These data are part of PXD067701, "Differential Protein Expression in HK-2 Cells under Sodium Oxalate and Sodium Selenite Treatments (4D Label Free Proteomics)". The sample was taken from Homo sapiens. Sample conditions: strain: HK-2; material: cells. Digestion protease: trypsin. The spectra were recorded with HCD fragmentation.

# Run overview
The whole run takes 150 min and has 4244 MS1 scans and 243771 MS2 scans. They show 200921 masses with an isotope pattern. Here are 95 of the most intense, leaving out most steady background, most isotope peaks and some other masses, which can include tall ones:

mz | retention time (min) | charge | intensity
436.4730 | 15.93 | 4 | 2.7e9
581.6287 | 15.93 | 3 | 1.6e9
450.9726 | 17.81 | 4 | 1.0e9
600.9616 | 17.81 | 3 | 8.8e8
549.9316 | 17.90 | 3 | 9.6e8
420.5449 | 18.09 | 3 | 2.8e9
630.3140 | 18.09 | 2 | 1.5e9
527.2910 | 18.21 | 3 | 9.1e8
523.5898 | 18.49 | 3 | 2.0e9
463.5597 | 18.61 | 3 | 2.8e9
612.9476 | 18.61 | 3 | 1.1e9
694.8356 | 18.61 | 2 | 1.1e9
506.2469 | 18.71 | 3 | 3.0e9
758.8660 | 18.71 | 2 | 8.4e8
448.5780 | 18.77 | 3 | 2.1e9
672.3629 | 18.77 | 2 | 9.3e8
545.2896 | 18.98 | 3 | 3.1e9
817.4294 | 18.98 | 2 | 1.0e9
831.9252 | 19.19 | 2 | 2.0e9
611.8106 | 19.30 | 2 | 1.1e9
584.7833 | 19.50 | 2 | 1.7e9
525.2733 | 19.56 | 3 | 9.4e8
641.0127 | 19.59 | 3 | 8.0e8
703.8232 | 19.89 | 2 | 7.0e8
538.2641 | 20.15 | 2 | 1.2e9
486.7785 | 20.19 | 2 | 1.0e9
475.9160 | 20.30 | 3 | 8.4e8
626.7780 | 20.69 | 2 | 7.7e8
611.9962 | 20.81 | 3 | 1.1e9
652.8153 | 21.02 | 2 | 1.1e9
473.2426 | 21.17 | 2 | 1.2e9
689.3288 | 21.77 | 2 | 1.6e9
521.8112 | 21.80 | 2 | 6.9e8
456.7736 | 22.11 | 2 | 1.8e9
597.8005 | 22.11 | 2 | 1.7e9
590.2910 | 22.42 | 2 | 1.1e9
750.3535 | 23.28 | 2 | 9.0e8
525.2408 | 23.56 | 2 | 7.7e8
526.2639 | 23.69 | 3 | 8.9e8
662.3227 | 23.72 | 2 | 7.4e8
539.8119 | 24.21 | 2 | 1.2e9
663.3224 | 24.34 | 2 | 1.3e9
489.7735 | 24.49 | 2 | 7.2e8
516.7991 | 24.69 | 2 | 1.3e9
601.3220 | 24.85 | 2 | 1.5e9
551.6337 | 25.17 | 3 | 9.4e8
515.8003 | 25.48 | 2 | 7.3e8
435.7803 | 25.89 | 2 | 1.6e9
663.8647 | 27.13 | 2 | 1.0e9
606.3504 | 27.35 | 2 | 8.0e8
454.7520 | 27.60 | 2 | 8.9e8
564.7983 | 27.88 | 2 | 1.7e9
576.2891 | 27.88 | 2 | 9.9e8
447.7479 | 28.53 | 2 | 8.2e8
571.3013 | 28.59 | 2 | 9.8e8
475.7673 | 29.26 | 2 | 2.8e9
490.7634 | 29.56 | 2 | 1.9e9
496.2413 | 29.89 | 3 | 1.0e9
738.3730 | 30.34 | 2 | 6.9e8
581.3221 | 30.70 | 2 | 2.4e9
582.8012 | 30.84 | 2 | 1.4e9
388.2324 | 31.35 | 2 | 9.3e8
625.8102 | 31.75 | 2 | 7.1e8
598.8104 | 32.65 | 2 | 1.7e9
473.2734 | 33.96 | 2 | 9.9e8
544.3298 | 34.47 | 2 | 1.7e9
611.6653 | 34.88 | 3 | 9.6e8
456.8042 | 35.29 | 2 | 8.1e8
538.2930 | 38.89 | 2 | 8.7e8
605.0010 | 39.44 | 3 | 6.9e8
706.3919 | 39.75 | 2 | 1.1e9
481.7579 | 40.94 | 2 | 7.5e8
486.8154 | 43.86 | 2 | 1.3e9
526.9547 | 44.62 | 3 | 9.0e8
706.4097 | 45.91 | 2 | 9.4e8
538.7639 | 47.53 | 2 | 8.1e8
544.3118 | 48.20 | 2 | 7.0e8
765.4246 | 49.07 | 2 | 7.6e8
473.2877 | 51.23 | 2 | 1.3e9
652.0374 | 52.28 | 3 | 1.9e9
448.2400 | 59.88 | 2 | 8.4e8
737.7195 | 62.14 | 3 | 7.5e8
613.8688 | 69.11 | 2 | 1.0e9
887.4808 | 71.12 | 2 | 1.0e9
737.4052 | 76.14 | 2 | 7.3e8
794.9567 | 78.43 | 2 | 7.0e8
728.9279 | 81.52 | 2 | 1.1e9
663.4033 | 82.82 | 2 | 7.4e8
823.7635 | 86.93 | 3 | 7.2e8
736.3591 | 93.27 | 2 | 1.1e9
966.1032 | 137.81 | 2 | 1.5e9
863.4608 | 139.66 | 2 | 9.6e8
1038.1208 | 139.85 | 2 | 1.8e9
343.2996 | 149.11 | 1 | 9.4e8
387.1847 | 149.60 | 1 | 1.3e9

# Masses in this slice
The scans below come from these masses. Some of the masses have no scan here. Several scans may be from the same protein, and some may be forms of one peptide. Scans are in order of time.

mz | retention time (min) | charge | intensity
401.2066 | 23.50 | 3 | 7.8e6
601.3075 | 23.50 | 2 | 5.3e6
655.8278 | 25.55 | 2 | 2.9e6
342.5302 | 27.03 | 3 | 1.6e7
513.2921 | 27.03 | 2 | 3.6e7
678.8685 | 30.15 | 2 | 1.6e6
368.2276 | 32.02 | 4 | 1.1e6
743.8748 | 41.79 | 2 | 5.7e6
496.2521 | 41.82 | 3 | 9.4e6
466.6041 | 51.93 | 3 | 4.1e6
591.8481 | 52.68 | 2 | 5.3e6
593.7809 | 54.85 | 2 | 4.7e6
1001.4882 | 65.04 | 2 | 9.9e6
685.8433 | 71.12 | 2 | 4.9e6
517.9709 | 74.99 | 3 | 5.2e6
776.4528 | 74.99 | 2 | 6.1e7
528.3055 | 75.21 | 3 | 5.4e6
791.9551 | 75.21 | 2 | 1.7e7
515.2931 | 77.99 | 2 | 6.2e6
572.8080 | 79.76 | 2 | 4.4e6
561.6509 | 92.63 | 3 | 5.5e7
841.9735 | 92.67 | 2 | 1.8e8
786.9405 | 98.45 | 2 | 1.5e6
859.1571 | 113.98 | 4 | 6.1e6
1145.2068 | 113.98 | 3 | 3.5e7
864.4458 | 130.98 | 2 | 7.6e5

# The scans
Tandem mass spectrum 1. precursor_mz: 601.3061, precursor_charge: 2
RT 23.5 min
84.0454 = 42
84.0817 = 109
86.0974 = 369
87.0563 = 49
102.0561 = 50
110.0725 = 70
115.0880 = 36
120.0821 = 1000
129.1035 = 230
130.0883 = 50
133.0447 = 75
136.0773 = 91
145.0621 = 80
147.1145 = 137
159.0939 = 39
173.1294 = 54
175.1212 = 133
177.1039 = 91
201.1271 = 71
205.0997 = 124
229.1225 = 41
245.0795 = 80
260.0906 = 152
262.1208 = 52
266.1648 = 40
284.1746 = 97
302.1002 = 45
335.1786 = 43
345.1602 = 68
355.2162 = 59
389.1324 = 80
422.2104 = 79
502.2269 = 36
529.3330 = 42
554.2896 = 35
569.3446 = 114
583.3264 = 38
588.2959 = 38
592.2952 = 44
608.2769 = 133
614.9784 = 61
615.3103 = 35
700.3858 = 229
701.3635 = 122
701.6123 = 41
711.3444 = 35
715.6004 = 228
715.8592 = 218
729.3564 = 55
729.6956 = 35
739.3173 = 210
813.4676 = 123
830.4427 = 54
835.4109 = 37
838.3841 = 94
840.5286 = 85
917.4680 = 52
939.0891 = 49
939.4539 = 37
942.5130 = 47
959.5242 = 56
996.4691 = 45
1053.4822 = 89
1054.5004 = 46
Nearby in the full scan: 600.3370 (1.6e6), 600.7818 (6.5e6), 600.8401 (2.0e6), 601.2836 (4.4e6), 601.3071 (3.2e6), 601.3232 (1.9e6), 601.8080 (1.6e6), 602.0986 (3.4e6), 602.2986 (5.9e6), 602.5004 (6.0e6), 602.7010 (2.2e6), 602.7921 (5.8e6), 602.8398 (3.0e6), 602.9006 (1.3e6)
What each peak is:
147.1145  y1
284.1746  y2
355.2162  y3
569.3446  y5
700.3858  y6
813.4676  y7
942.5130  y8
145.0621  b2
260.0906  b3
389.1324  b4
129.1035  y1-H2O
130.0883  y1-NH3
266.1648  y2-H2O
592.2952  precursor-H2O^2+
302.1002  internal-GDE
84.0454  Imm-E-H2O
84.0817  Imm-K-NH3
86.0974  Imm-L/I
102.0561  Imm-E
110.0725  Imm-H
Peptide candidates:
1. SGDELMTLAHK (confidence 99%)

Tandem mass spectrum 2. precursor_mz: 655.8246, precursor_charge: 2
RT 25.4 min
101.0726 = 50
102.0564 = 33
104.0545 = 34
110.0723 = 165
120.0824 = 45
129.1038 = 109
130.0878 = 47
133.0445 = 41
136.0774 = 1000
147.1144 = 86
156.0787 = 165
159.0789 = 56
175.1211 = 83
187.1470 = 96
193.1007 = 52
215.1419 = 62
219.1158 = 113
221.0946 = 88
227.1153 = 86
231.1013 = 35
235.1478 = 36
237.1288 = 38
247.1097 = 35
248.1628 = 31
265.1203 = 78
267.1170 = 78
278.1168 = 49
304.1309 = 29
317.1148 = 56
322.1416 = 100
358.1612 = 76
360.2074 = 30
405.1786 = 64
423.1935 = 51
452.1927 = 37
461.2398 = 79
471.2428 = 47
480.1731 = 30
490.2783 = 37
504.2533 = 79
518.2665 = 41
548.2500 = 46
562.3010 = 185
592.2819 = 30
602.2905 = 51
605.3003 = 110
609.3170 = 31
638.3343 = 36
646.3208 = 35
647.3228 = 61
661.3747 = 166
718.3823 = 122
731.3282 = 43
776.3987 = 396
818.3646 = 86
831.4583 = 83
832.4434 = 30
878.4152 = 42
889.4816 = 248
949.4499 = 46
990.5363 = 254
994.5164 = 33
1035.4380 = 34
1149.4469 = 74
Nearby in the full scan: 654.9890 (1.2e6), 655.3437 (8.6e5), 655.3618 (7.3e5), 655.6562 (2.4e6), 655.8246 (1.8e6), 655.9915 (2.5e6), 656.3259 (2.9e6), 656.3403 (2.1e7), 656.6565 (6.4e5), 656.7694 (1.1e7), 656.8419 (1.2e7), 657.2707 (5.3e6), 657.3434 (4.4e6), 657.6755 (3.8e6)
What each peak is:
147.1144  y1
504.2533  y5
605.3003  y6
718.3823  y7
831.4583  y8
994.5164  y9
317.1148  b3
480.1731  b4
129.1038  y1-H2O
130.0878  y1-NH3
101.0726  Imm-Q
136.0774  Imm-Y
Peptide candidates:
1. DSNYLLTGGQDK (confidence 75%)

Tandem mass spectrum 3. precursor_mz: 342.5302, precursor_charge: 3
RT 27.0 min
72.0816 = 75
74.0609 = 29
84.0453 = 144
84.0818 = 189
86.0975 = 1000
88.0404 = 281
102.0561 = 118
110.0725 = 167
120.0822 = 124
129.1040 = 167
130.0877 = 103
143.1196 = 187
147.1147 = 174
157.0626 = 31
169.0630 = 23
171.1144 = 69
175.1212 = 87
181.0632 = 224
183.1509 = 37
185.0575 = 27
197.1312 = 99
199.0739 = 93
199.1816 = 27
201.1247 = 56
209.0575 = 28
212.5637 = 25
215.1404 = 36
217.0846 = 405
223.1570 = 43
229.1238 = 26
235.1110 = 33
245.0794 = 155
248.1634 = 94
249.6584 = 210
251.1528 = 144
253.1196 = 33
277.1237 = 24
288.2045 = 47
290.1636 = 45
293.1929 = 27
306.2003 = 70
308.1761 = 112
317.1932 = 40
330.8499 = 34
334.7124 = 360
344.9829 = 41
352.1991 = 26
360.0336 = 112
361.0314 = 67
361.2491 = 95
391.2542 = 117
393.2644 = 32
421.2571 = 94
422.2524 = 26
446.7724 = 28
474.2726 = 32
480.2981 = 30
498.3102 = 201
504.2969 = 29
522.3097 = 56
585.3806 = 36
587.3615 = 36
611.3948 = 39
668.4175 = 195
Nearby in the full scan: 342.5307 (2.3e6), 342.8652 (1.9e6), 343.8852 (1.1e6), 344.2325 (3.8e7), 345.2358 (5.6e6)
What each peak is:
147.1147  y1
74.0609  y1^2+
248.1634  y2
361.2491  y3
498.3102  y4
249.6584  y4^2+
611.3948  y5
306.2003  y5^2+
668.4175  y6
334.7124  y6^2+
391.2542  y7^2+
245.0794  b2
129.1040  y1-H2O
130.0877  y1-NH3
480.2981  y4-H2O
446.7724  y8-H2O^2+
88.0404  a1
217.0846  a2
143.1196  internal-LG-CO
171.1144  internal-LG
197.1312  internal-LT-H2O
215.1404  internal-LT
223.1570  internal-IH-CO
251.1528  internal-IH
308.1761  internal-GIH
352.1991  internal-HLT
84.0453  Imm-E-H2O
84.0818  Imm-K-NH3
86.0975  Imm-L/I
102.0561  Imm-E
110.0725  Imm-H
Peptide candidates:
1. DELGIHLTK (confidence 99%)

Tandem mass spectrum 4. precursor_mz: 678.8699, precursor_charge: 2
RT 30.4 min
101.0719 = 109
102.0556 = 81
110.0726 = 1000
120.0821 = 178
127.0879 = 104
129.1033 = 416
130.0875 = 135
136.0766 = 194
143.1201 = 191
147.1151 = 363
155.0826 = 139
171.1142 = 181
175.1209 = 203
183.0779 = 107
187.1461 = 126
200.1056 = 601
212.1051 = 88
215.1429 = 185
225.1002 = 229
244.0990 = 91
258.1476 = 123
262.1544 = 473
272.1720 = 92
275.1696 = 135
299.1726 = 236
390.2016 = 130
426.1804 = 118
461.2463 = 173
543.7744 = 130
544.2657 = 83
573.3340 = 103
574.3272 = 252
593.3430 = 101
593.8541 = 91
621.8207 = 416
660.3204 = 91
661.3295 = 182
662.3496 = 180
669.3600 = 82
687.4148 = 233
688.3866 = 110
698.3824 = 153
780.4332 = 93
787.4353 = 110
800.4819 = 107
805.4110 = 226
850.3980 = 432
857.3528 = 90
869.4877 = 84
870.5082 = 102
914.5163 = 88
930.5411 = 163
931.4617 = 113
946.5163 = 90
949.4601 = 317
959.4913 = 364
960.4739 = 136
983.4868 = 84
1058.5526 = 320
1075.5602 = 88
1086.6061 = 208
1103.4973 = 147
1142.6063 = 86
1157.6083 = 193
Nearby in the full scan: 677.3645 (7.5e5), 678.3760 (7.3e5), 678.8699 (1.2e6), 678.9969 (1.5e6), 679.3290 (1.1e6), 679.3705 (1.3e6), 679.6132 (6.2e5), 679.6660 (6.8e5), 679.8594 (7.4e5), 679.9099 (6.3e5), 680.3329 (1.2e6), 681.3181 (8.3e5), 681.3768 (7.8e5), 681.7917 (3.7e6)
What each peak is:
175.1209  y1
272.1720  y2
573.3340  y5
787.4353  y7
959.4913  y9
1058.5526  y10
1157.6083  y11
200.1056  b2
299.1726  b3
669.3600  b7
183.0779  b2-NH3
101.0719  Imm-Q
Peptide candidates:
1. AQVVGDVDTSLPR (confidence 99%)

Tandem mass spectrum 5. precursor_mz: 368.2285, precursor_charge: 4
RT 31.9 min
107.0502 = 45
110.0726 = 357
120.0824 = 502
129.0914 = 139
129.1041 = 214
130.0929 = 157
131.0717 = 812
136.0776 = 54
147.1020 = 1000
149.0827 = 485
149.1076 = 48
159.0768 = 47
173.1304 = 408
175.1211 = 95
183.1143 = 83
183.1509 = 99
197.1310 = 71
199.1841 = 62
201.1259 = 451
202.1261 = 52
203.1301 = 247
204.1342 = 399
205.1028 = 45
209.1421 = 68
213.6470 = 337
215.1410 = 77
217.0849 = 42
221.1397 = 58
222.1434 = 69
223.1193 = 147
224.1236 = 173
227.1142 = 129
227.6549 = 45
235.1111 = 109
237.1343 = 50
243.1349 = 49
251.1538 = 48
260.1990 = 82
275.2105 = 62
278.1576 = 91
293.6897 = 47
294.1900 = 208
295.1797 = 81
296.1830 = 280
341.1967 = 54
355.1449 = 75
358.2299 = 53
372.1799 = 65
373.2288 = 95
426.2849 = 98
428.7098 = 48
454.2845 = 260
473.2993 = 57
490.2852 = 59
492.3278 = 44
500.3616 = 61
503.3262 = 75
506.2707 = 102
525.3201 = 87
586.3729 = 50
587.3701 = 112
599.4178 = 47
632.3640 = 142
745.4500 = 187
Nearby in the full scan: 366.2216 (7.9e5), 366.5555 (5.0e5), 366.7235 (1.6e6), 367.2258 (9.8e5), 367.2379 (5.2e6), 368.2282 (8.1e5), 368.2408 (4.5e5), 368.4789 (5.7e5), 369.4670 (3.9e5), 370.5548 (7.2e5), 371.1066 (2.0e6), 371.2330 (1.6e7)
What each peak is:
275.2105  y2
503.3262  y4
632.3640  y5
745.4500  y6
373.2288  y6^2+
341.1967  b3
454.2845  b4
525.3201  b5
129.1041  y1-H2O
227.1142  b2-NH3
426.2849  a4
Peptide candidates:
1. SRPIASILEEVKK (confidence 90%)

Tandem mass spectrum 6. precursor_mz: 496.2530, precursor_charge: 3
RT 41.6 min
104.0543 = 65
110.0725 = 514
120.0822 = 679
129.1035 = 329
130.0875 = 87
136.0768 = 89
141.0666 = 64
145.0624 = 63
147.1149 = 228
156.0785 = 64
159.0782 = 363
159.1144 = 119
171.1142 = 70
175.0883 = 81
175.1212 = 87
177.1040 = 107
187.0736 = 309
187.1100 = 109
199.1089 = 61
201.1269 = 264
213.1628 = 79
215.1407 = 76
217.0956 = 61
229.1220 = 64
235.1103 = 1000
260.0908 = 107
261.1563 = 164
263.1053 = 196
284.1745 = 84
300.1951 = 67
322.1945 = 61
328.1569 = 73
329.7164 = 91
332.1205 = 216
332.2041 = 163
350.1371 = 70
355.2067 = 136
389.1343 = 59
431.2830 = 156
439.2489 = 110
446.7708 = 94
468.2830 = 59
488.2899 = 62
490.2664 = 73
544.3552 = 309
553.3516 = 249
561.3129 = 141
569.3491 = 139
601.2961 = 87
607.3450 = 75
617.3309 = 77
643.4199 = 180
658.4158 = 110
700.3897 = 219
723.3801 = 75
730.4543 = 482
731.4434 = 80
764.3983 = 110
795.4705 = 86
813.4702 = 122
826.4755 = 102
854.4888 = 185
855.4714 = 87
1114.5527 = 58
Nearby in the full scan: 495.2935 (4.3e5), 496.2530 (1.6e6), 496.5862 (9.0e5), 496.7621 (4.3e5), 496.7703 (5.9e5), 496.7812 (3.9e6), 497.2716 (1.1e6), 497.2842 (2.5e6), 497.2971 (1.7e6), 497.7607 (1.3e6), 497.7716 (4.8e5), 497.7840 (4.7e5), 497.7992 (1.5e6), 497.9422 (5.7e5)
Compared with scan 1, the neutral mass is about 285.14 Da heavier. The peaks in common include that scan's y1, y2, y3, y5, y6 and y7.
What each peak is:
147.1149  y1
284.1745  y2
355.2067  y3
569.3491  y5
700.3897  y6
813.4702  y7
1114.5527  y10
601.2961  y11^2+
187.0736  b2
129.1035  y1-H2O
130.0875  y1-NH3
795.4705  y7-H2O
159.0782  a2
260.0908  internal-SGD
389.1343  internal-SGDE
104.0543  Imm-M
110.0725  Imm-H
Peptide candidates:
1. DAVSGDELMTLAHK (confidence 99%)

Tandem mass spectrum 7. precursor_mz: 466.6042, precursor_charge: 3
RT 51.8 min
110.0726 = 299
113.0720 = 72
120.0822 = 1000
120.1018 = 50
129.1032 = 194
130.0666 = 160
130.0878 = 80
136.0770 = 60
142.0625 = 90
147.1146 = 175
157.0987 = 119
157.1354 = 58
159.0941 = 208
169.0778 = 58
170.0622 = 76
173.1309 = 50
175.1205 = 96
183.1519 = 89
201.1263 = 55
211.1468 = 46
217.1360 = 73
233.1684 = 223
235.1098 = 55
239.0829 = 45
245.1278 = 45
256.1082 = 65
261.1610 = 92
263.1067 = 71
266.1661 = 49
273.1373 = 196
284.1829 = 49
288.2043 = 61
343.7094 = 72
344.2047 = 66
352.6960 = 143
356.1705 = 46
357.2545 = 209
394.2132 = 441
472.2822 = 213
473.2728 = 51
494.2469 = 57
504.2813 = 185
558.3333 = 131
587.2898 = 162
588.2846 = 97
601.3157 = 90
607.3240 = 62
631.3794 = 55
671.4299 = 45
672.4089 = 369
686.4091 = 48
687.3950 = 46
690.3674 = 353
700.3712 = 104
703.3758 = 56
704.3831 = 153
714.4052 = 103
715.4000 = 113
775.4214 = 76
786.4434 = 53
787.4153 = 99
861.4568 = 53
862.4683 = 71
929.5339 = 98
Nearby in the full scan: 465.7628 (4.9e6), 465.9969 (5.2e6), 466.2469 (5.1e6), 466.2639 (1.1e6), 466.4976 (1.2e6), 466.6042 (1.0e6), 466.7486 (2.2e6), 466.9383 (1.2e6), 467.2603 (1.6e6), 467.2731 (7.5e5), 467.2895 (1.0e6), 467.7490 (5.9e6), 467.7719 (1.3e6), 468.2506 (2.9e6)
What each peak is:
147.1146  y1
357.2545  y3
472.2822  y4
672.4089  y6
929.5339  y9
129.1032  y1-H2O
130.0878  y1-NH3
284.1829  y5-H2O^2+
157.1354  a2
110.0726  Imm-H
120.0822  Imm-F
Peptide candidates:
1. IAFHSAVSLDPIK (confidence 90%)

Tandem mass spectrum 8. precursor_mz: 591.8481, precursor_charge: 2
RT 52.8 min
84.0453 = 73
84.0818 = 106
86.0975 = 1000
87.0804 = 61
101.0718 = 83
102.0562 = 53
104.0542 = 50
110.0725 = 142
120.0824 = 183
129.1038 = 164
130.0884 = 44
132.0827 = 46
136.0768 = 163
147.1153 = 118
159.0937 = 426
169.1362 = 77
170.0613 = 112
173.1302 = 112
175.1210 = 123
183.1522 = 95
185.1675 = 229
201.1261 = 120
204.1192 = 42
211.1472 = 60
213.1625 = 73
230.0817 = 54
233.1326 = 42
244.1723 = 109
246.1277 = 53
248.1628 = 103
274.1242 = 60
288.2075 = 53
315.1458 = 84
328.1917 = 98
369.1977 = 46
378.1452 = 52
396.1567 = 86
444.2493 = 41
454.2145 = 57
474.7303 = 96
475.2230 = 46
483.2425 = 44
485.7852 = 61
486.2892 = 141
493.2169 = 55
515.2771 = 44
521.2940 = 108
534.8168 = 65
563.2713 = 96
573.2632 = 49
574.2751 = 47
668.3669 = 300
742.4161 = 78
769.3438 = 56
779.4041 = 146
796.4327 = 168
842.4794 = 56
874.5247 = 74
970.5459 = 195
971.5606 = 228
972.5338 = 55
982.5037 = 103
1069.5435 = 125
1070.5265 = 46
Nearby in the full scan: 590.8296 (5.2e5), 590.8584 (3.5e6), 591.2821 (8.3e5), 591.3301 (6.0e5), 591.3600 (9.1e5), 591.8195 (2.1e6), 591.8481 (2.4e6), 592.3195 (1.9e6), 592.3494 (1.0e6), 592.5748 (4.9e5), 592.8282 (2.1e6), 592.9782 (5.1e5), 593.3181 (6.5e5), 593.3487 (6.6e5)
What each peak is:
147.1153  y1
244.1723  y2
444.2493  y4
515.2771  y5
742.4161  y7
970.5459  y9
213.1625  b2
328.1917  b3
129.1038  y1-H2O
130.0884  y1-NH3
185.1675  a2
84.0453  Imm-E-H2O
84.0818  Imm-K-NH3
86.0975  Imm-L/I
102.0562  Imm-E
Peptide candidates:
1. VLDINLAAEPK (confidence 85%)

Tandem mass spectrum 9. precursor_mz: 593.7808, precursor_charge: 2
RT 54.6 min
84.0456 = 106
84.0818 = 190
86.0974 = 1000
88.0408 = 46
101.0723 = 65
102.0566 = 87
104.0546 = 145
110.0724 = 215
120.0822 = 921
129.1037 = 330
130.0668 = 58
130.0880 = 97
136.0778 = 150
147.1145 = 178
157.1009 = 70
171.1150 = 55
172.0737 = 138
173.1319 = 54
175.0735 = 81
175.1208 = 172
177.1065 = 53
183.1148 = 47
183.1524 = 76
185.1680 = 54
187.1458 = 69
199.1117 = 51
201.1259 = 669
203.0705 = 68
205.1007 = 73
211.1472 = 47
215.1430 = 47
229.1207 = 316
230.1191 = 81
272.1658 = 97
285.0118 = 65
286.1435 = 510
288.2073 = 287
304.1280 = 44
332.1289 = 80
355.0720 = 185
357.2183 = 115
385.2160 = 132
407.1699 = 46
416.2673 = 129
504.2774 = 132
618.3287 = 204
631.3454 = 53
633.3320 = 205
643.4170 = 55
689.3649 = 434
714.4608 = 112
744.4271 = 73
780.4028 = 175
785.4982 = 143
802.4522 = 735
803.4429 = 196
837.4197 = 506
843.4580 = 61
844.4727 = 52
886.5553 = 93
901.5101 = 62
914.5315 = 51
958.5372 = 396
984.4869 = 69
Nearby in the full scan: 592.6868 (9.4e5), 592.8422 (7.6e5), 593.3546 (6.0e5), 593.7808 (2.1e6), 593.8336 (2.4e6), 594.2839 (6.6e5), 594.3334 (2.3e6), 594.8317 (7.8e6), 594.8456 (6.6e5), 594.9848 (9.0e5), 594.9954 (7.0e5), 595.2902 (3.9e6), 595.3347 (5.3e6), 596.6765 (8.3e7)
What each peak is:
175.1208  y1
288.2073  y2
504.2774  y4
633.3320  y5
780.4028  y6
837.4197  y7
984.4869  y8
203.0705  b2
385.2160  y3-H2O
332.1289  b3-H2O
88.0408  a1
175.0735  a2
84.0456  Imm-E-H2O
86.0974  Imm-L/I
102.0566  Imm-E
120.0822  Imm-F
Peptide candidates:
1. DSFGFETDLR (confidence 99%)

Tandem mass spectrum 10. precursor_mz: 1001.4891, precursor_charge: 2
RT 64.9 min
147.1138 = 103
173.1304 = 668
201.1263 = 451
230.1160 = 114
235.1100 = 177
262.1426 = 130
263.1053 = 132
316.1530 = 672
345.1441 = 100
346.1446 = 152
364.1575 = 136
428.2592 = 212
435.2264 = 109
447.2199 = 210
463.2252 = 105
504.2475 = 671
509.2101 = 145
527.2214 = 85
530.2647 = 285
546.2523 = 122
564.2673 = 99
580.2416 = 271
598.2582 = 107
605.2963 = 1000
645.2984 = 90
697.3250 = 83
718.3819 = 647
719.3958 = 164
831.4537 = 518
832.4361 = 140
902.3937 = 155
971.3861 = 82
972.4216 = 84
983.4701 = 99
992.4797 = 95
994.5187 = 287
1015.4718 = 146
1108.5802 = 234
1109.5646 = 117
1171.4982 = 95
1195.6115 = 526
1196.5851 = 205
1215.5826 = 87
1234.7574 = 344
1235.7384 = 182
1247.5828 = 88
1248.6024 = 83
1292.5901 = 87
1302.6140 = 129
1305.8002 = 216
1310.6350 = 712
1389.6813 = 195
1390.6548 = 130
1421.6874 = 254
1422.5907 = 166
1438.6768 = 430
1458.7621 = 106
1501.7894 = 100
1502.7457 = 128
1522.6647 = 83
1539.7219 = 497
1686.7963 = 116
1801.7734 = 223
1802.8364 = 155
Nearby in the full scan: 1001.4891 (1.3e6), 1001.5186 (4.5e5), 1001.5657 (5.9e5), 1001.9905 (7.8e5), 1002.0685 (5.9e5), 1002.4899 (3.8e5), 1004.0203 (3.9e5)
What each peak is:
147.1138  y1
262.1426  y2
447.2199  y4
504.2475  y5
605.2963  y6
718.3819  y7
831.4537  y8
994.5187  y9
1108.5802  y10
1195.6115  y11
1310.6350  y12
1438.6768  y13
1539.7219  y14
1686.7963  y15
201.1263  b2
316.1530  b3
463.2252  b4
564.2673  b5
1171.4982  b10
1292.5901  y12-H2O
1421.6874  y13-NH3
546.2523  b5-H2O
173.1304  a2
435.2264  a4
992.4797  precursor-H2O^2+
230.1160  internal-TQ
235.1100  internal-DF-CO
263.1053  internal-DF
345.1441  internal-TQD
Peptide candidates:
1. TVDFTQDSNYLLTGGQDK (confidence 99%)

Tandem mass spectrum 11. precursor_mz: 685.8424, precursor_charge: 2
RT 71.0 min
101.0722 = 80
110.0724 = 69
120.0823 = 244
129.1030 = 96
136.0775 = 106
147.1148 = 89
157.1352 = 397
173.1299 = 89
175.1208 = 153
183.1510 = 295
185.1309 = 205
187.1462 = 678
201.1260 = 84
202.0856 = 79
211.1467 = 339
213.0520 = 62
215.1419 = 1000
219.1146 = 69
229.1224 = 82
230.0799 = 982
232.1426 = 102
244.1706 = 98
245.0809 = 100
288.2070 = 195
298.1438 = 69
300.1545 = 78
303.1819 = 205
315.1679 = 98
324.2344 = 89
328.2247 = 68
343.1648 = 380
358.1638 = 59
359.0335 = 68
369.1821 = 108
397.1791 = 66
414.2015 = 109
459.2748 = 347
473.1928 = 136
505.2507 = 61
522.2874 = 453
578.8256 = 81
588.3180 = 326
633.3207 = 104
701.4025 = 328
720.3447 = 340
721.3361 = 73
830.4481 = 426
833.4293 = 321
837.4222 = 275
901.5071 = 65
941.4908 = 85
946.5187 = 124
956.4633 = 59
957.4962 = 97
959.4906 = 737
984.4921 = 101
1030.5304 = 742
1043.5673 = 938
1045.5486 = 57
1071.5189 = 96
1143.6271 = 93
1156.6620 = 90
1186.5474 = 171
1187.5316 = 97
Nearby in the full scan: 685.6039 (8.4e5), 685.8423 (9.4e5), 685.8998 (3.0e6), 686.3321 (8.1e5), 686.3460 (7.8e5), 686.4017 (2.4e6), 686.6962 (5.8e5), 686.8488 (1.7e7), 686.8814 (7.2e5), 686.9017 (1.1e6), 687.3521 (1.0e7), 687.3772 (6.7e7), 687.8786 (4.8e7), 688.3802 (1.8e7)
Compared with scan 9, the neutral mass is about 184.12 Da heavier. Recurring here: scan 9's y1, y2, y5, y7 and y8.
What each peak is:
175.1208  y1
288.2070  y2
633.3207  y5
837.4222  y7
984.4921  y8
1071.5189  y9
1186.5474  y10
185.1309  b2
300.1545  b3
369.1821  b4-H2O
720.3447  b7-H2O
157.1352  a2
120.0823  Imm-F
Peptide candidates:
1. AIDSFGFETDLR (confidence 99%)

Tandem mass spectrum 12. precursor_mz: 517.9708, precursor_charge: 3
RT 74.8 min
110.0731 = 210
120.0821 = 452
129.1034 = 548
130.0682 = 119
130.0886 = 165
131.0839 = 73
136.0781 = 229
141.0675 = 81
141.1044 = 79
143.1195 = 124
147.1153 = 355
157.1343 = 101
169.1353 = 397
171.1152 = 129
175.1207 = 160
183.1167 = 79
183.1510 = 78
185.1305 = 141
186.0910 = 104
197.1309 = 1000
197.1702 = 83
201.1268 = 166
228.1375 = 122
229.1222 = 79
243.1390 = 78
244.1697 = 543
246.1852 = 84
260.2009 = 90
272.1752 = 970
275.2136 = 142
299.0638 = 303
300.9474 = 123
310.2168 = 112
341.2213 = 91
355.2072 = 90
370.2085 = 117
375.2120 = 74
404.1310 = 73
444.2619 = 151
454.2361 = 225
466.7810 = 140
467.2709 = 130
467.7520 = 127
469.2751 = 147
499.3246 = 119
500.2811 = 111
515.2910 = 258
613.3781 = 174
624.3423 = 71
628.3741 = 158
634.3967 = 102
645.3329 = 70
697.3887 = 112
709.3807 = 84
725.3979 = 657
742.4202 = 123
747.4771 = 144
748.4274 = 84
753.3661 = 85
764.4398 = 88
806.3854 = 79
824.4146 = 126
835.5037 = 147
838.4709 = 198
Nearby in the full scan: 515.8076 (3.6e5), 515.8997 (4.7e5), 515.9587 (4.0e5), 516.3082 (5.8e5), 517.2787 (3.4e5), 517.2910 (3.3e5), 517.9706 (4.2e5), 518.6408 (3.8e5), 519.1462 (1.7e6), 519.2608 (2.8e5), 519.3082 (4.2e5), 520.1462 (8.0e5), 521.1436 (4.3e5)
Relative to scan 8, this peptide measures about 369.21 Da heavier. Recurring here: that scan's y1, y2 and y7. Moved by the same mass: scan 8's b3 to 697.3887 (b7 here).
What each peak is:
147.1153  y1
244.1697  y2
515.2910  y5
628.3741  y6
742.4202  y7
185.1305  b2
370.2085  b4
469.2751  b5
697.3887  b7
129.1034  y1-H2O
130.0886  y1-NH3
355.2072  y3-H2O
725.3979  y7-NH3
838.4709  y8-NH3
157.1343  a2
341.2213  internal-QVL
Peptide candidates:
1. IAGQVLDINLAAEPK (confidence 99%)

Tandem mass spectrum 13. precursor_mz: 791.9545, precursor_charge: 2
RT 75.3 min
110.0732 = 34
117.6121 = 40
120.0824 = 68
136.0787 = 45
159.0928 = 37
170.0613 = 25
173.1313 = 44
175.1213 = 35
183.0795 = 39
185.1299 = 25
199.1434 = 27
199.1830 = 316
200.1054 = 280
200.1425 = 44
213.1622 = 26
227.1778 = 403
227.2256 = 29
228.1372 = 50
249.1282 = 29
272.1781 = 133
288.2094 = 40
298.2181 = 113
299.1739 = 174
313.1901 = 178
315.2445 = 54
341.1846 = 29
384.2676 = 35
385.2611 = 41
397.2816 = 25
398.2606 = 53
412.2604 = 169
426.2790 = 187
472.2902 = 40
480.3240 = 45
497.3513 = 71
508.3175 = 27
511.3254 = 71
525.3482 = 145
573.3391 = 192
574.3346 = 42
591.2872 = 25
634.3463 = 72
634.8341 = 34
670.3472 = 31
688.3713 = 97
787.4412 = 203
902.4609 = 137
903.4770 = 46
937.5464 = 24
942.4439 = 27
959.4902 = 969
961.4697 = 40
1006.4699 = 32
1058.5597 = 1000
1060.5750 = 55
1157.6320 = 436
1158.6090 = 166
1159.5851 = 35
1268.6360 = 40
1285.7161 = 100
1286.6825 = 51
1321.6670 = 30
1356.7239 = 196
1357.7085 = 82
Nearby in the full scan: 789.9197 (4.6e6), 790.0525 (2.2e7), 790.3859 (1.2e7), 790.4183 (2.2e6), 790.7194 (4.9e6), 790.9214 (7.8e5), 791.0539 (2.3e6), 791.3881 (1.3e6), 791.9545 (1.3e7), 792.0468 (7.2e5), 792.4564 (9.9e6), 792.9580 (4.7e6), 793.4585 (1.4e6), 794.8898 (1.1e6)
Relative to scan 4, this peptide measures about 226.17 Da heavier. The peaks in common include that scan's y1, y2, y5, y7, y9, y10 and y11. Moved by the same mass: scan 4's b2 to 426.2790 (b4 here), b3 to 525.3482 (b5 here).
What each peak is:
175.1213  y1
272.1781  y2
385.2611  y3
472.2902  y4
573.3391  y5
688.3713  y6
787.4412  y7
902.4609  y8
959.4902  y9
1058.5597  y10
1157.6320  y11
1356.7239  y13
227.1778  b2
298.2181  b3
426.2790  b4
525.3482  b5
634.3463  y12-H2O^2+
634.8341  y12-NH3^2+
508.3175  b5-NH3
199.1830  a2
497.3513  a5
185.1299  internal-LA
200.1054  internal-AQ
200.1425  internal-QV-CO
228.1372  internal-QV
299.1739  internal-AQV
313.1901  internal-LAQ
412.2604  internal-LAQV
Peptide candidates:
1. ILAQVVGDVDTSLPR (confidence 99%)

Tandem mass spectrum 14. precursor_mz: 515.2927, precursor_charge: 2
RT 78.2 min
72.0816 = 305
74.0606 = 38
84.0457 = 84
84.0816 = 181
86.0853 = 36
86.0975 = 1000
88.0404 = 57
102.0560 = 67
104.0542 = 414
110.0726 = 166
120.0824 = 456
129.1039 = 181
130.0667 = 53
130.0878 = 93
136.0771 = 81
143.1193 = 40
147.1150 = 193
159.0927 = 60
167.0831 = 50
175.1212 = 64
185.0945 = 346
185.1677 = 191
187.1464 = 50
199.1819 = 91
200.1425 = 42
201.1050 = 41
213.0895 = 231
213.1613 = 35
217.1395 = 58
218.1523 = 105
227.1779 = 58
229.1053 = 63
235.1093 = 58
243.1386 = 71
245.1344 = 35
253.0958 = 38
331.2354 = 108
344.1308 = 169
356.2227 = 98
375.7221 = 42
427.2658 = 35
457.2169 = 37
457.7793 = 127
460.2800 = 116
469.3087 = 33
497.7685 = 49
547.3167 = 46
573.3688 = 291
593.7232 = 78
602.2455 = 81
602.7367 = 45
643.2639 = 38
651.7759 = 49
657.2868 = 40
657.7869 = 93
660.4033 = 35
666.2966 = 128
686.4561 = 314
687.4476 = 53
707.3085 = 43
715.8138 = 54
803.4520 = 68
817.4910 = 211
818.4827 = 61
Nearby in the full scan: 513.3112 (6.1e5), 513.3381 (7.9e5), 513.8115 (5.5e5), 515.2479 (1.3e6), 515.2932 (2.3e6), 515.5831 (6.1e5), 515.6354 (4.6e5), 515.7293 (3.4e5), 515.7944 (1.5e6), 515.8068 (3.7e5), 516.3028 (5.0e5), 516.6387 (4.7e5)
What each peak is:
147.1150  y1
218.1523  y2
331.2354  y3
460.2800  y4
573.3688  y5
686.4561  y6
817.4910  y7
457.7793  y8^2+
213.0895  b2
344.1308  b3
457.2169  b4
129.1039  y1-H2O
130.0878  y1-NH3
200.1425  y2-H2O
88.0404  a1
185.0945  a2
199.1819  internal-LL-CO
217.1395  internal-ML-CO
227.1779  internal-LL
229.1053  internal-PM
243.1386  internal-LE
245.1344  internal-ML
356.2227  internal-LLE
469.3087  internal-LLEL
84.0457  Imm-E-H2O
84.0816  Imm-K-NH3
86.0975  Imm-L/I
102.0560  Imm-E
104.0542  Imm-M
Peptide candidates:
1. DPMLLELAK (confidence 99%)

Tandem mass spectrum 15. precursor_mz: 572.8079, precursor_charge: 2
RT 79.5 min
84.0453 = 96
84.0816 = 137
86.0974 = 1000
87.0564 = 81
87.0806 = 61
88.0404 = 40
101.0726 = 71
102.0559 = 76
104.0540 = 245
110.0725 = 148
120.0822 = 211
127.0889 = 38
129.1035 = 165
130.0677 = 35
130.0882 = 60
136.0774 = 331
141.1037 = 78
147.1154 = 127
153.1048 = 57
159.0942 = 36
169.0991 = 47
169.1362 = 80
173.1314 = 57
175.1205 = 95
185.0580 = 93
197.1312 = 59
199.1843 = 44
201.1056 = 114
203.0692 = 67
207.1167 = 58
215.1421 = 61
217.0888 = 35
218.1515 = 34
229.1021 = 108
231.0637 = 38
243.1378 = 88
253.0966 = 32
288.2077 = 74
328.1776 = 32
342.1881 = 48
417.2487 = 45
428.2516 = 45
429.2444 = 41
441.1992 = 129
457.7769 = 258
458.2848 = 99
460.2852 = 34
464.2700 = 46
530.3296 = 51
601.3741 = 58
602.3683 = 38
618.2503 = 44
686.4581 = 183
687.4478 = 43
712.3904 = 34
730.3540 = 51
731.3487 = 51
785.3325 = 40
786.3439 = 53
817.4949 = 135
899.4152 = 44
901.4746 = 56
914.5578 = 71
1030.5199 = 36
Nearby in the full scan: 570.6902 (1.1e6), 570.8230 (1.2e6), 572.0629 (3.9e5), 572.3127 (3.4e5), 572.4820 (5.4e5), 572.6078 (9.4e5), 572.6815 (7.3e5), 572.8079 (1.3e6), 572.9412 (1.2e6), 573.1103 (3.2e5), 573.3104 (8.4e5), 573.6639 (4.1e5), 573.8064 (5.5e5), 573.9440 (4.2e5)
Relative to scan 14, the neutral mass is about 115.03 Da heavier. Shared peaks include that scan's y1, y2, y4, y6, y7 and y8^2+.
What each peak is:
147.1154  y1
218.1515  y2
460.2852  y4
686.4581  y6
817.4949  y7
914.5578  y8
457.7769  y8^2+
231.0637  b2
129.1035  y1-H2O
130.0882  y1-NH3
88.0404  a1
203.0692  a2
342.1881  internal-PML
84.0453  Imm-E-H2O
84.0816  Imm-K-NH3
86.0974  Imm-L/I
102.0559  Imm-E
104.0540  Imm-M
Peptide candidates:
1. DDPMLLELAK (confidence 99%)

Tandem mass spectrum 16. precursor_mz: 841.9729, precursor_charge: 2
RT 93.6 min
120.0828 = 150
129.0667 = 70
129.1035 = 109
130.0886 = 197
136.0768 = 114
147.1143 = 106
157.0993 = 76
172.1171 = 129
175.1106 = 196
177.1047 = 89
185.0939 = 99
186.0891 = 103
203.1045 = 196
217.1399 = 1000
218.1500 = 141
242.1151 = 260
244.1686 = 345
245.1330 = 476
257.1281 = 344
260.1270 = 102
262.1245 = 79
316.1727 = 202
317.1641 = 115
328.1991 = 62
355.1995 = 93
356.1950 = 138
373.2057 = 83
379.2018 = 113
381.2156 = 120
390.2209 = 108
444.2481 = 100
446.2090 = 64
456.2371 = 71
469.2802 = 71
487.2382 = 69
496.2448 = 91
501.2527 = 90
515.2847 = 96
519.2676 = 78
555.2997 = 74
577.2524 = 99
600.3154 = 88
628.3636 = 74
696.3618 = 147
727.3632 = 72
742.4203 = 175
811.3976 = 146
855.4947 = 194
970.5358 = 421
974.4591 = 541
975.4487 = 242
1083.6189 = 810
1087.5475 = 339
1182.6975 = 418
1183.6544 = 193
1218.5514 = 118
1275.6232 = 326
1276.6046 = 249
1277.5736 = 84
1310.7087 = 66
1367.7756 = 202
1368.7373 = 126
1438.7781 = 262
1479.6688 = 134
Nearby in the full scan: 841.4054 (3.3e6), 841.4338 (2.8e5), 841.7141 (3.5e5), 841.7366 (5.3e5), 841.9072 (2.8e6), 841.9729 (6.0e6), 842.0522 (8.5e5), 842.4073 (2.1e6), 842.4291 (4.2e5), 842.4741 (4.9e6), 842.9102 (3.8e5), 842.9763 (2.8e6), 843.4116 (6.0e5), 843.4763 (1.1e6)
Compared with scan 12, the neutral mass is about 131.04 Da heavier. Recurring here: that scan's y1, y2, y5, y6 and y7. Shifted by that mass: scan 12's b2 to 316.1727 (b3 here), b4 to 501.2527 (b5 here), b5 to 600.3154 (b6 here).
What each peak is:
147.1143  y1
244.1686  y2
373.2057  y3
444.2481  y4
515.2847  y5
628.3636  y6
742.4203  y7
855.4947  y8
970.5358  y9
1083.6189  y10
1182.6975  y11
1367.7756  y13
1438.7781  y14
245.1330  b2
316.1727  b3
501.2527  b5
600.3154  b6
1310.7087  b13
129.1035  y1-H2O
130.0886  y1-NH3
355.1995  y3-H2O
696.3618  b7-NH3
811.3976  b8-NH3
217.1399  a2
129.0667  internal-AG
186.0891  internal-GQ
257.1281  internal-AGQ
356.1950  internal-AGQV
Peptide candidates:
1. MIAGQVLDINLAAEPK (confidence 99%)
Apparently also in the isolation window: TTGFGMIYDSLDYAK, charge 2, m/z 841.41; its peaks: b2 203.1045, y2 218.1500, b3 260.1270, y3 381.2156, y4 496.2448, y8 974.4591

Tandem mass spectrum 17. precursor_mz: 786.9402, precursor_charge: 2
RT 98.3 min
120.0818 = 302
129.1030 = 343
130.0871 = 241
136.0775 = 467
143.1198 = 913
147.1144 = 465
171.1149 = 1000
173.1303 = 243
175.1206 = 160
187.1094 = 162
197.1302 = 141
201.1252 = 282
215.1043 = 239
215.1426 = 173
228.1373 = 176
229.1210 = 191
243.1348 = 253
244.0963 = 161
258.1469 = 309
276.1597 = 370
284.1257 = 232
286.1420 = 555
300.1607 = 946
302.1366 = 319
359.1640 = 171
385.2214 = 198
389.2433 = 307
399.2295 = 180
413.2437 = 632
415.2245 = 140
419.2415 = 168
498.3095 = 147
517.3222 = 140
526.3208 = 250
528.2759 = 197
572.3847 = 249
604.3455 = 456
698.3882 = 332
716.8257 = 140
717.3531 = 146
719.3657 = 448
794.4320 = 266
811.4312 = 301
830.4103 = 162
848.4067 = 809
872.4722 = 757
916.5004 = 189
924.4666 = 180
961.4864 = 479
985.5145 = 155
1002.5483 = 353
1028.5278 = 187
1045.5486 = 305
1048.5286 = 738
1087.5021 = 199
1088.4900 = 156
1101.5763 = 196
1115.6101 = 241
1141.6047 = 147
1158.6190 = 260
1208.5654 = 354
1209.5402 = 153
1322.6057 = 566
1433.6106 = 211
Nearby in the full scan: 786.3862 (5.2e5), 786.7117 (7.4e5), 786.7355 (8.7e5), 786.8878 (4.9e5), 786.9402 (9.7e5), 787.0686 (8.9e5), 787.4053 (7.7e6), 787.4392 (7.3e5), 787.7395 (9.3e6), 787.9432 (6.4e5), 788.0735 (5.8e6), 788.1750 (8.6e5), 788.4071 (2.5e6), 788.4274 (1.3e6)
What each peak is:
147.1144  y1
276.1597  y2
389.2433  y3
916.5004  y7
1045.5486  y8
1158.6190  y9
215.1043  b2
302.1366  b3
415.2245  b4
129.1030  y1-H2O
130.0871  y1-NH3
258.1469  y2-H2O
1028.5278  y8-NH3
1141.6047  y9-NH3
284.1257  b3-H2O
187.1094  a2
Peptide candidates:
1. VDSLLENLEK[Carbamyl]IEK (confidence 90%)

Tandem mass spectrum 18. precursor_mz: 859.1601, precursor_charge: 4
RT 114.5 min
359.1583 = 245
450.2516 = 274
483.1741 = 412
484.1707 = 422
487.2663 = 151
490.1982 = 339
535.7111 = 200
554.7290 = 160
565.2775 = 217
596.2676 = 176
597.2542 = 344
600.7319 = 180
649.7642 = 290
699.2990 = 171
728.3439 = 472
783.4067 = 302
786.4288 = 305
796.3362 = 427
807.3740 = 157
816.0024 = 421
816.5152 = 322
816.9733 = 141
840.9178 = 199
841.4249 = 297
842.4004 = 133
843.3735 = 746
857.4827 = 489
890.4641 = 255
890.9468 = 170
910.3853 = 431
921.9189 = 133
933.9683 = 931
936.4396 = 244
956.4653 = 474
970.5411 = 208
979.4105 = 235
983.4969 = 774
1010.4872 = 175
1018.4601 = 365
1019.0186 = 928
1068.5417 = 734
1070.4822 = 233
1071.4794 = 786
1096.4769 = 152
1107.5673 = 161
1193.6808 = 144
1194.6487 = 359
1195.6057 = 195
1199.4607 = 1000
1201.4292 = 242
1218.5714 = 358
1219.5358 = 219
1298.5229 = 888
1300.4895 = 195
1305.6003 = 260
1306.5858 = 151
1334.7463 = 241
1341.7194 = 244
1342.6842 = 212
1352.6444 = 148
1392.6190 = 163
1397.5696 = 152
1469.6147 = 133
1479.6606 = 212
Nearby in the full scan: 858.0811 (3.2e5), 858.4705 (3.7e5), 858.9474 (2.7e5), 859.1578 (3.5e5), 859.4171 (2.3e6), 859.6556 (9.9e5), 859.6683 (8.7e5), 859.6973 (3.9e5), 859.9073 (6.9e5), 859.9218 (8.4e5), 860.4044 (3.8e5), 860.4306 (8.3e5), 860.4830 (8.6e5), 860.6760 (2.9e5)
What each peak is:
450.2516  y3
565.2775  y4
728.3439  y5
843.3735  y6
956.4653  y7
1071.4794  y8
1218.5714  y9
1305.6003  y10
1392.6190  y11
1479.6606  y12
359.1583  b4
490.1982  b5
936.4396  y16-H2O^2+
979.4105  b10-H2O
Peptide candidates:
1. SAAEMYGSVTEHPSPSPLLSSSFDLDYDFQR (confidence 90%)

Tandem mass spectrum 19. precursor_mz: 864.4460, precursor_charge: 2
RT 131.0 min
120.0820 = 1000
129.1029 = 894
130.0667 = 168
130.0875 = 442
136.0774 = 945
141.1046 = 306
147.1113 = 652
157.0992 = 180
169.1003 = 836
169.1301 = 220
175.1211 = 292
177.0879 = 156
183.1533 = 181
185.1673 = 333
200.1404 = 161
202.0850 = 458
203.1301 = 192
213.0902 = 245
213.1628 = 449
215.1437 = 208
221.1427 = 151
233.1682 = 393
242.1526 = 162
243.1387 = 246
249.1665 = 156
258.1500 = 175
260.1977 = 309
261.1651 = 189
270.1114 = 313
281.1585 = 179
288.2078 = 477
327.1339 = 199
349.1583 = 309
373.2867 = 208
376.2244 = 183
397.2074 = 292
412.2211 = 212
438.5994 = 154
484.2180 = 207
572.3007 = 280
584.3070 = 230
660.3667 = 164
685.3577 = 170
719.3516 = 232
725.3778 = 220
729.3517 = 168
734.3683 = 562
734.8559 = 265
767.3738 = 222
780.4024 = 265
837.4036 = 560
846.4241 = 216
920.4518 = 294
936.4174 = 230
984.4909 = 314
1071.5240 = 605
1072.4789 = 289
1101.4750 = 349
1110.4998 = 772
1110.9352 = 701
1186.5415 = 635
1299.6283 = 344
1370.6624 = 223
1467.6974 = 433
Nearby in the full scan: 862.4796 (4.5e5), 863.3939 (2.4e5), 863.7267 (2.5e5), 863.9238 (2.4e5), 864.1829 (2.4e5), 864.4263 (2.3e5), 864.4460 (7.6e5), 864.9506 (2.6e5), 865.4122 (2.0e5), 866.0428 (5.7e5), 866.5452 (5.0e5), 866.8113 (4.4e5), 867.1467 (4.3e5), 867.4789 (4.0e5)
Against scan 11, the neutral mass is about 357.21 Da heavier. Recurring here: scan 11's y1, y2, y7, y8, y9 and y10.
What each peak is:
175.1211  y1
288.2078  y2
780.4024  y6
837.4036  y7
984.4909  y8
1071.5240  y9
1186.5415  y10
1299.6283  y11
1370.6624  y12
1467.6974  y13
734.3683  y13^2+
261.1651  b2
233.1682  a2
120.0820  Imm-F
Peptide candidates:
1. FIPAIDSFGFETDLR (confidence 99%)

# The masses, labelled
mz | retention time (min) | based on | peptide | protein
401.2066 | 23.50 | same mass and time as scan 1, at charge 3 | SGDELMTLAHK | STRAP
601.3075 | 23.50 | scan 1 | SGDELMTLAHK | STRAP
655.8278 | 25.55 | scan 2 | DSNYLLTGGQDK (uncertain) | STRAP, if the peptide is right
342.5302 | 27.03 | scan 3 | DELGIHLTK | EFTUD2
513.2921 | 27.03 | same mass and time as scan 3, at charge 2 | DELGIHLTK | EFTUD2
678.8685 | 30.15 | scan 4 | AQVVGDVDTSLPR | EFTUD2
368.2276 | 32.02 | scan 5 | SRPIASILEEVKK | CDK5RAP1
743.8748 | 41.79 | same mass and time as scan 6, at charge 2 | DAVSGDELMTLAHK | STRAP
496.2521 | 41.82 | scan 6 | DAVSGDELMTLAHK | STRAP
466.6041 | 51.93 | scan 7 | IAFHSAVSLDPIK | STRAP
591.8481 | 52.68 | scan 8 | VLDINLAAEPK | HNRNPC
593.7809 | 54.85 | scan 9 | DSFGFETDLR | EFTUD2
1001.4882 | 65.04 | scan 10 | TVDFTQDSNYLLTGGQDK | STRAP
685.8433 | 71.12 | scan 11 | AIDSFGFETDLR | EFTUD2
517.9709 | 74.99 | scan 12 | IAGQVLDINLAAEPK | HNRNPC
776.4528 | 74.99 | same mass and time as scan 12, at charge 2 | IAGQVLDINLAAEPK | HNRNPC
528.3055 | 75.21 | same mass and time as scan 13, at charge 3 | ILAQVVGDVDTSLPR | EFTUD2
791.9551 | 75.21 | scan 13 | ILAQVVGDVDTSLPR | EFTUD2
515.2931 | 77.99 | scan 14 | DPMLLELAK | EFTUD2
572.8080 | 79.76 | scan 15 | DDPMLLELAK | EFTUD2
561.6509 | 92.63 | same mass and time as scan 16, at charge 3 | MIAGQVLDINLAAEPK | HNRNPC
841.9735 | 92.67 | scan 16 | MIAGQVLDINLAAEPK | HNRNPC
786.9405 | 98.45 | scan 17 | VDSLLENLEK[Carbamyl]IEK | HNRNPC (or a close relative)
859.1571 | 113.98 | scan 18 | SAAEMYGSVTEHPSPSPLLSSSFDLDYDFQR | HNRNPC
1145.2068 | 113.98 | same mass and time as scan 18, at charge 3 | SAAEMYGSVTEHPSPSPLLSSSFDLDYDFQR | HNRNPC
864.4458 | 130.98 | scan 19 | FIPAIDSFGFETDLR | EFTUD2

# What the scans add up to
- Scans 1, 6, 7 and 10: 4 peptides of Serine-threonine kinase receptor-associated protein (STRAP, Q9Y3F4). These scans cover residues 87-100, 105-122 and 206-218 of its 350 residues. Scan 2 may belong here too.
- Scans 3, 4, 9, 11, 13, 14, 15 and 19: 8 peptides of 116 kDa U5 small nuclear ribonucleoprotein component (EFTUD2, Q15029). These scans cover residues 380-394, 397-405, 874-888 and 954-963 of its 972 residues.
- Scans 8, 12, 16, 17 and 18: 5 peptides of Heterogeneous nuclear ribonucleoproteins C1/C2 (HNRNPC, P07910). These scans cover residues 74-89, 100-130 and 207-219 of its 306 residues. 1 of the peptides could also come from a close relative.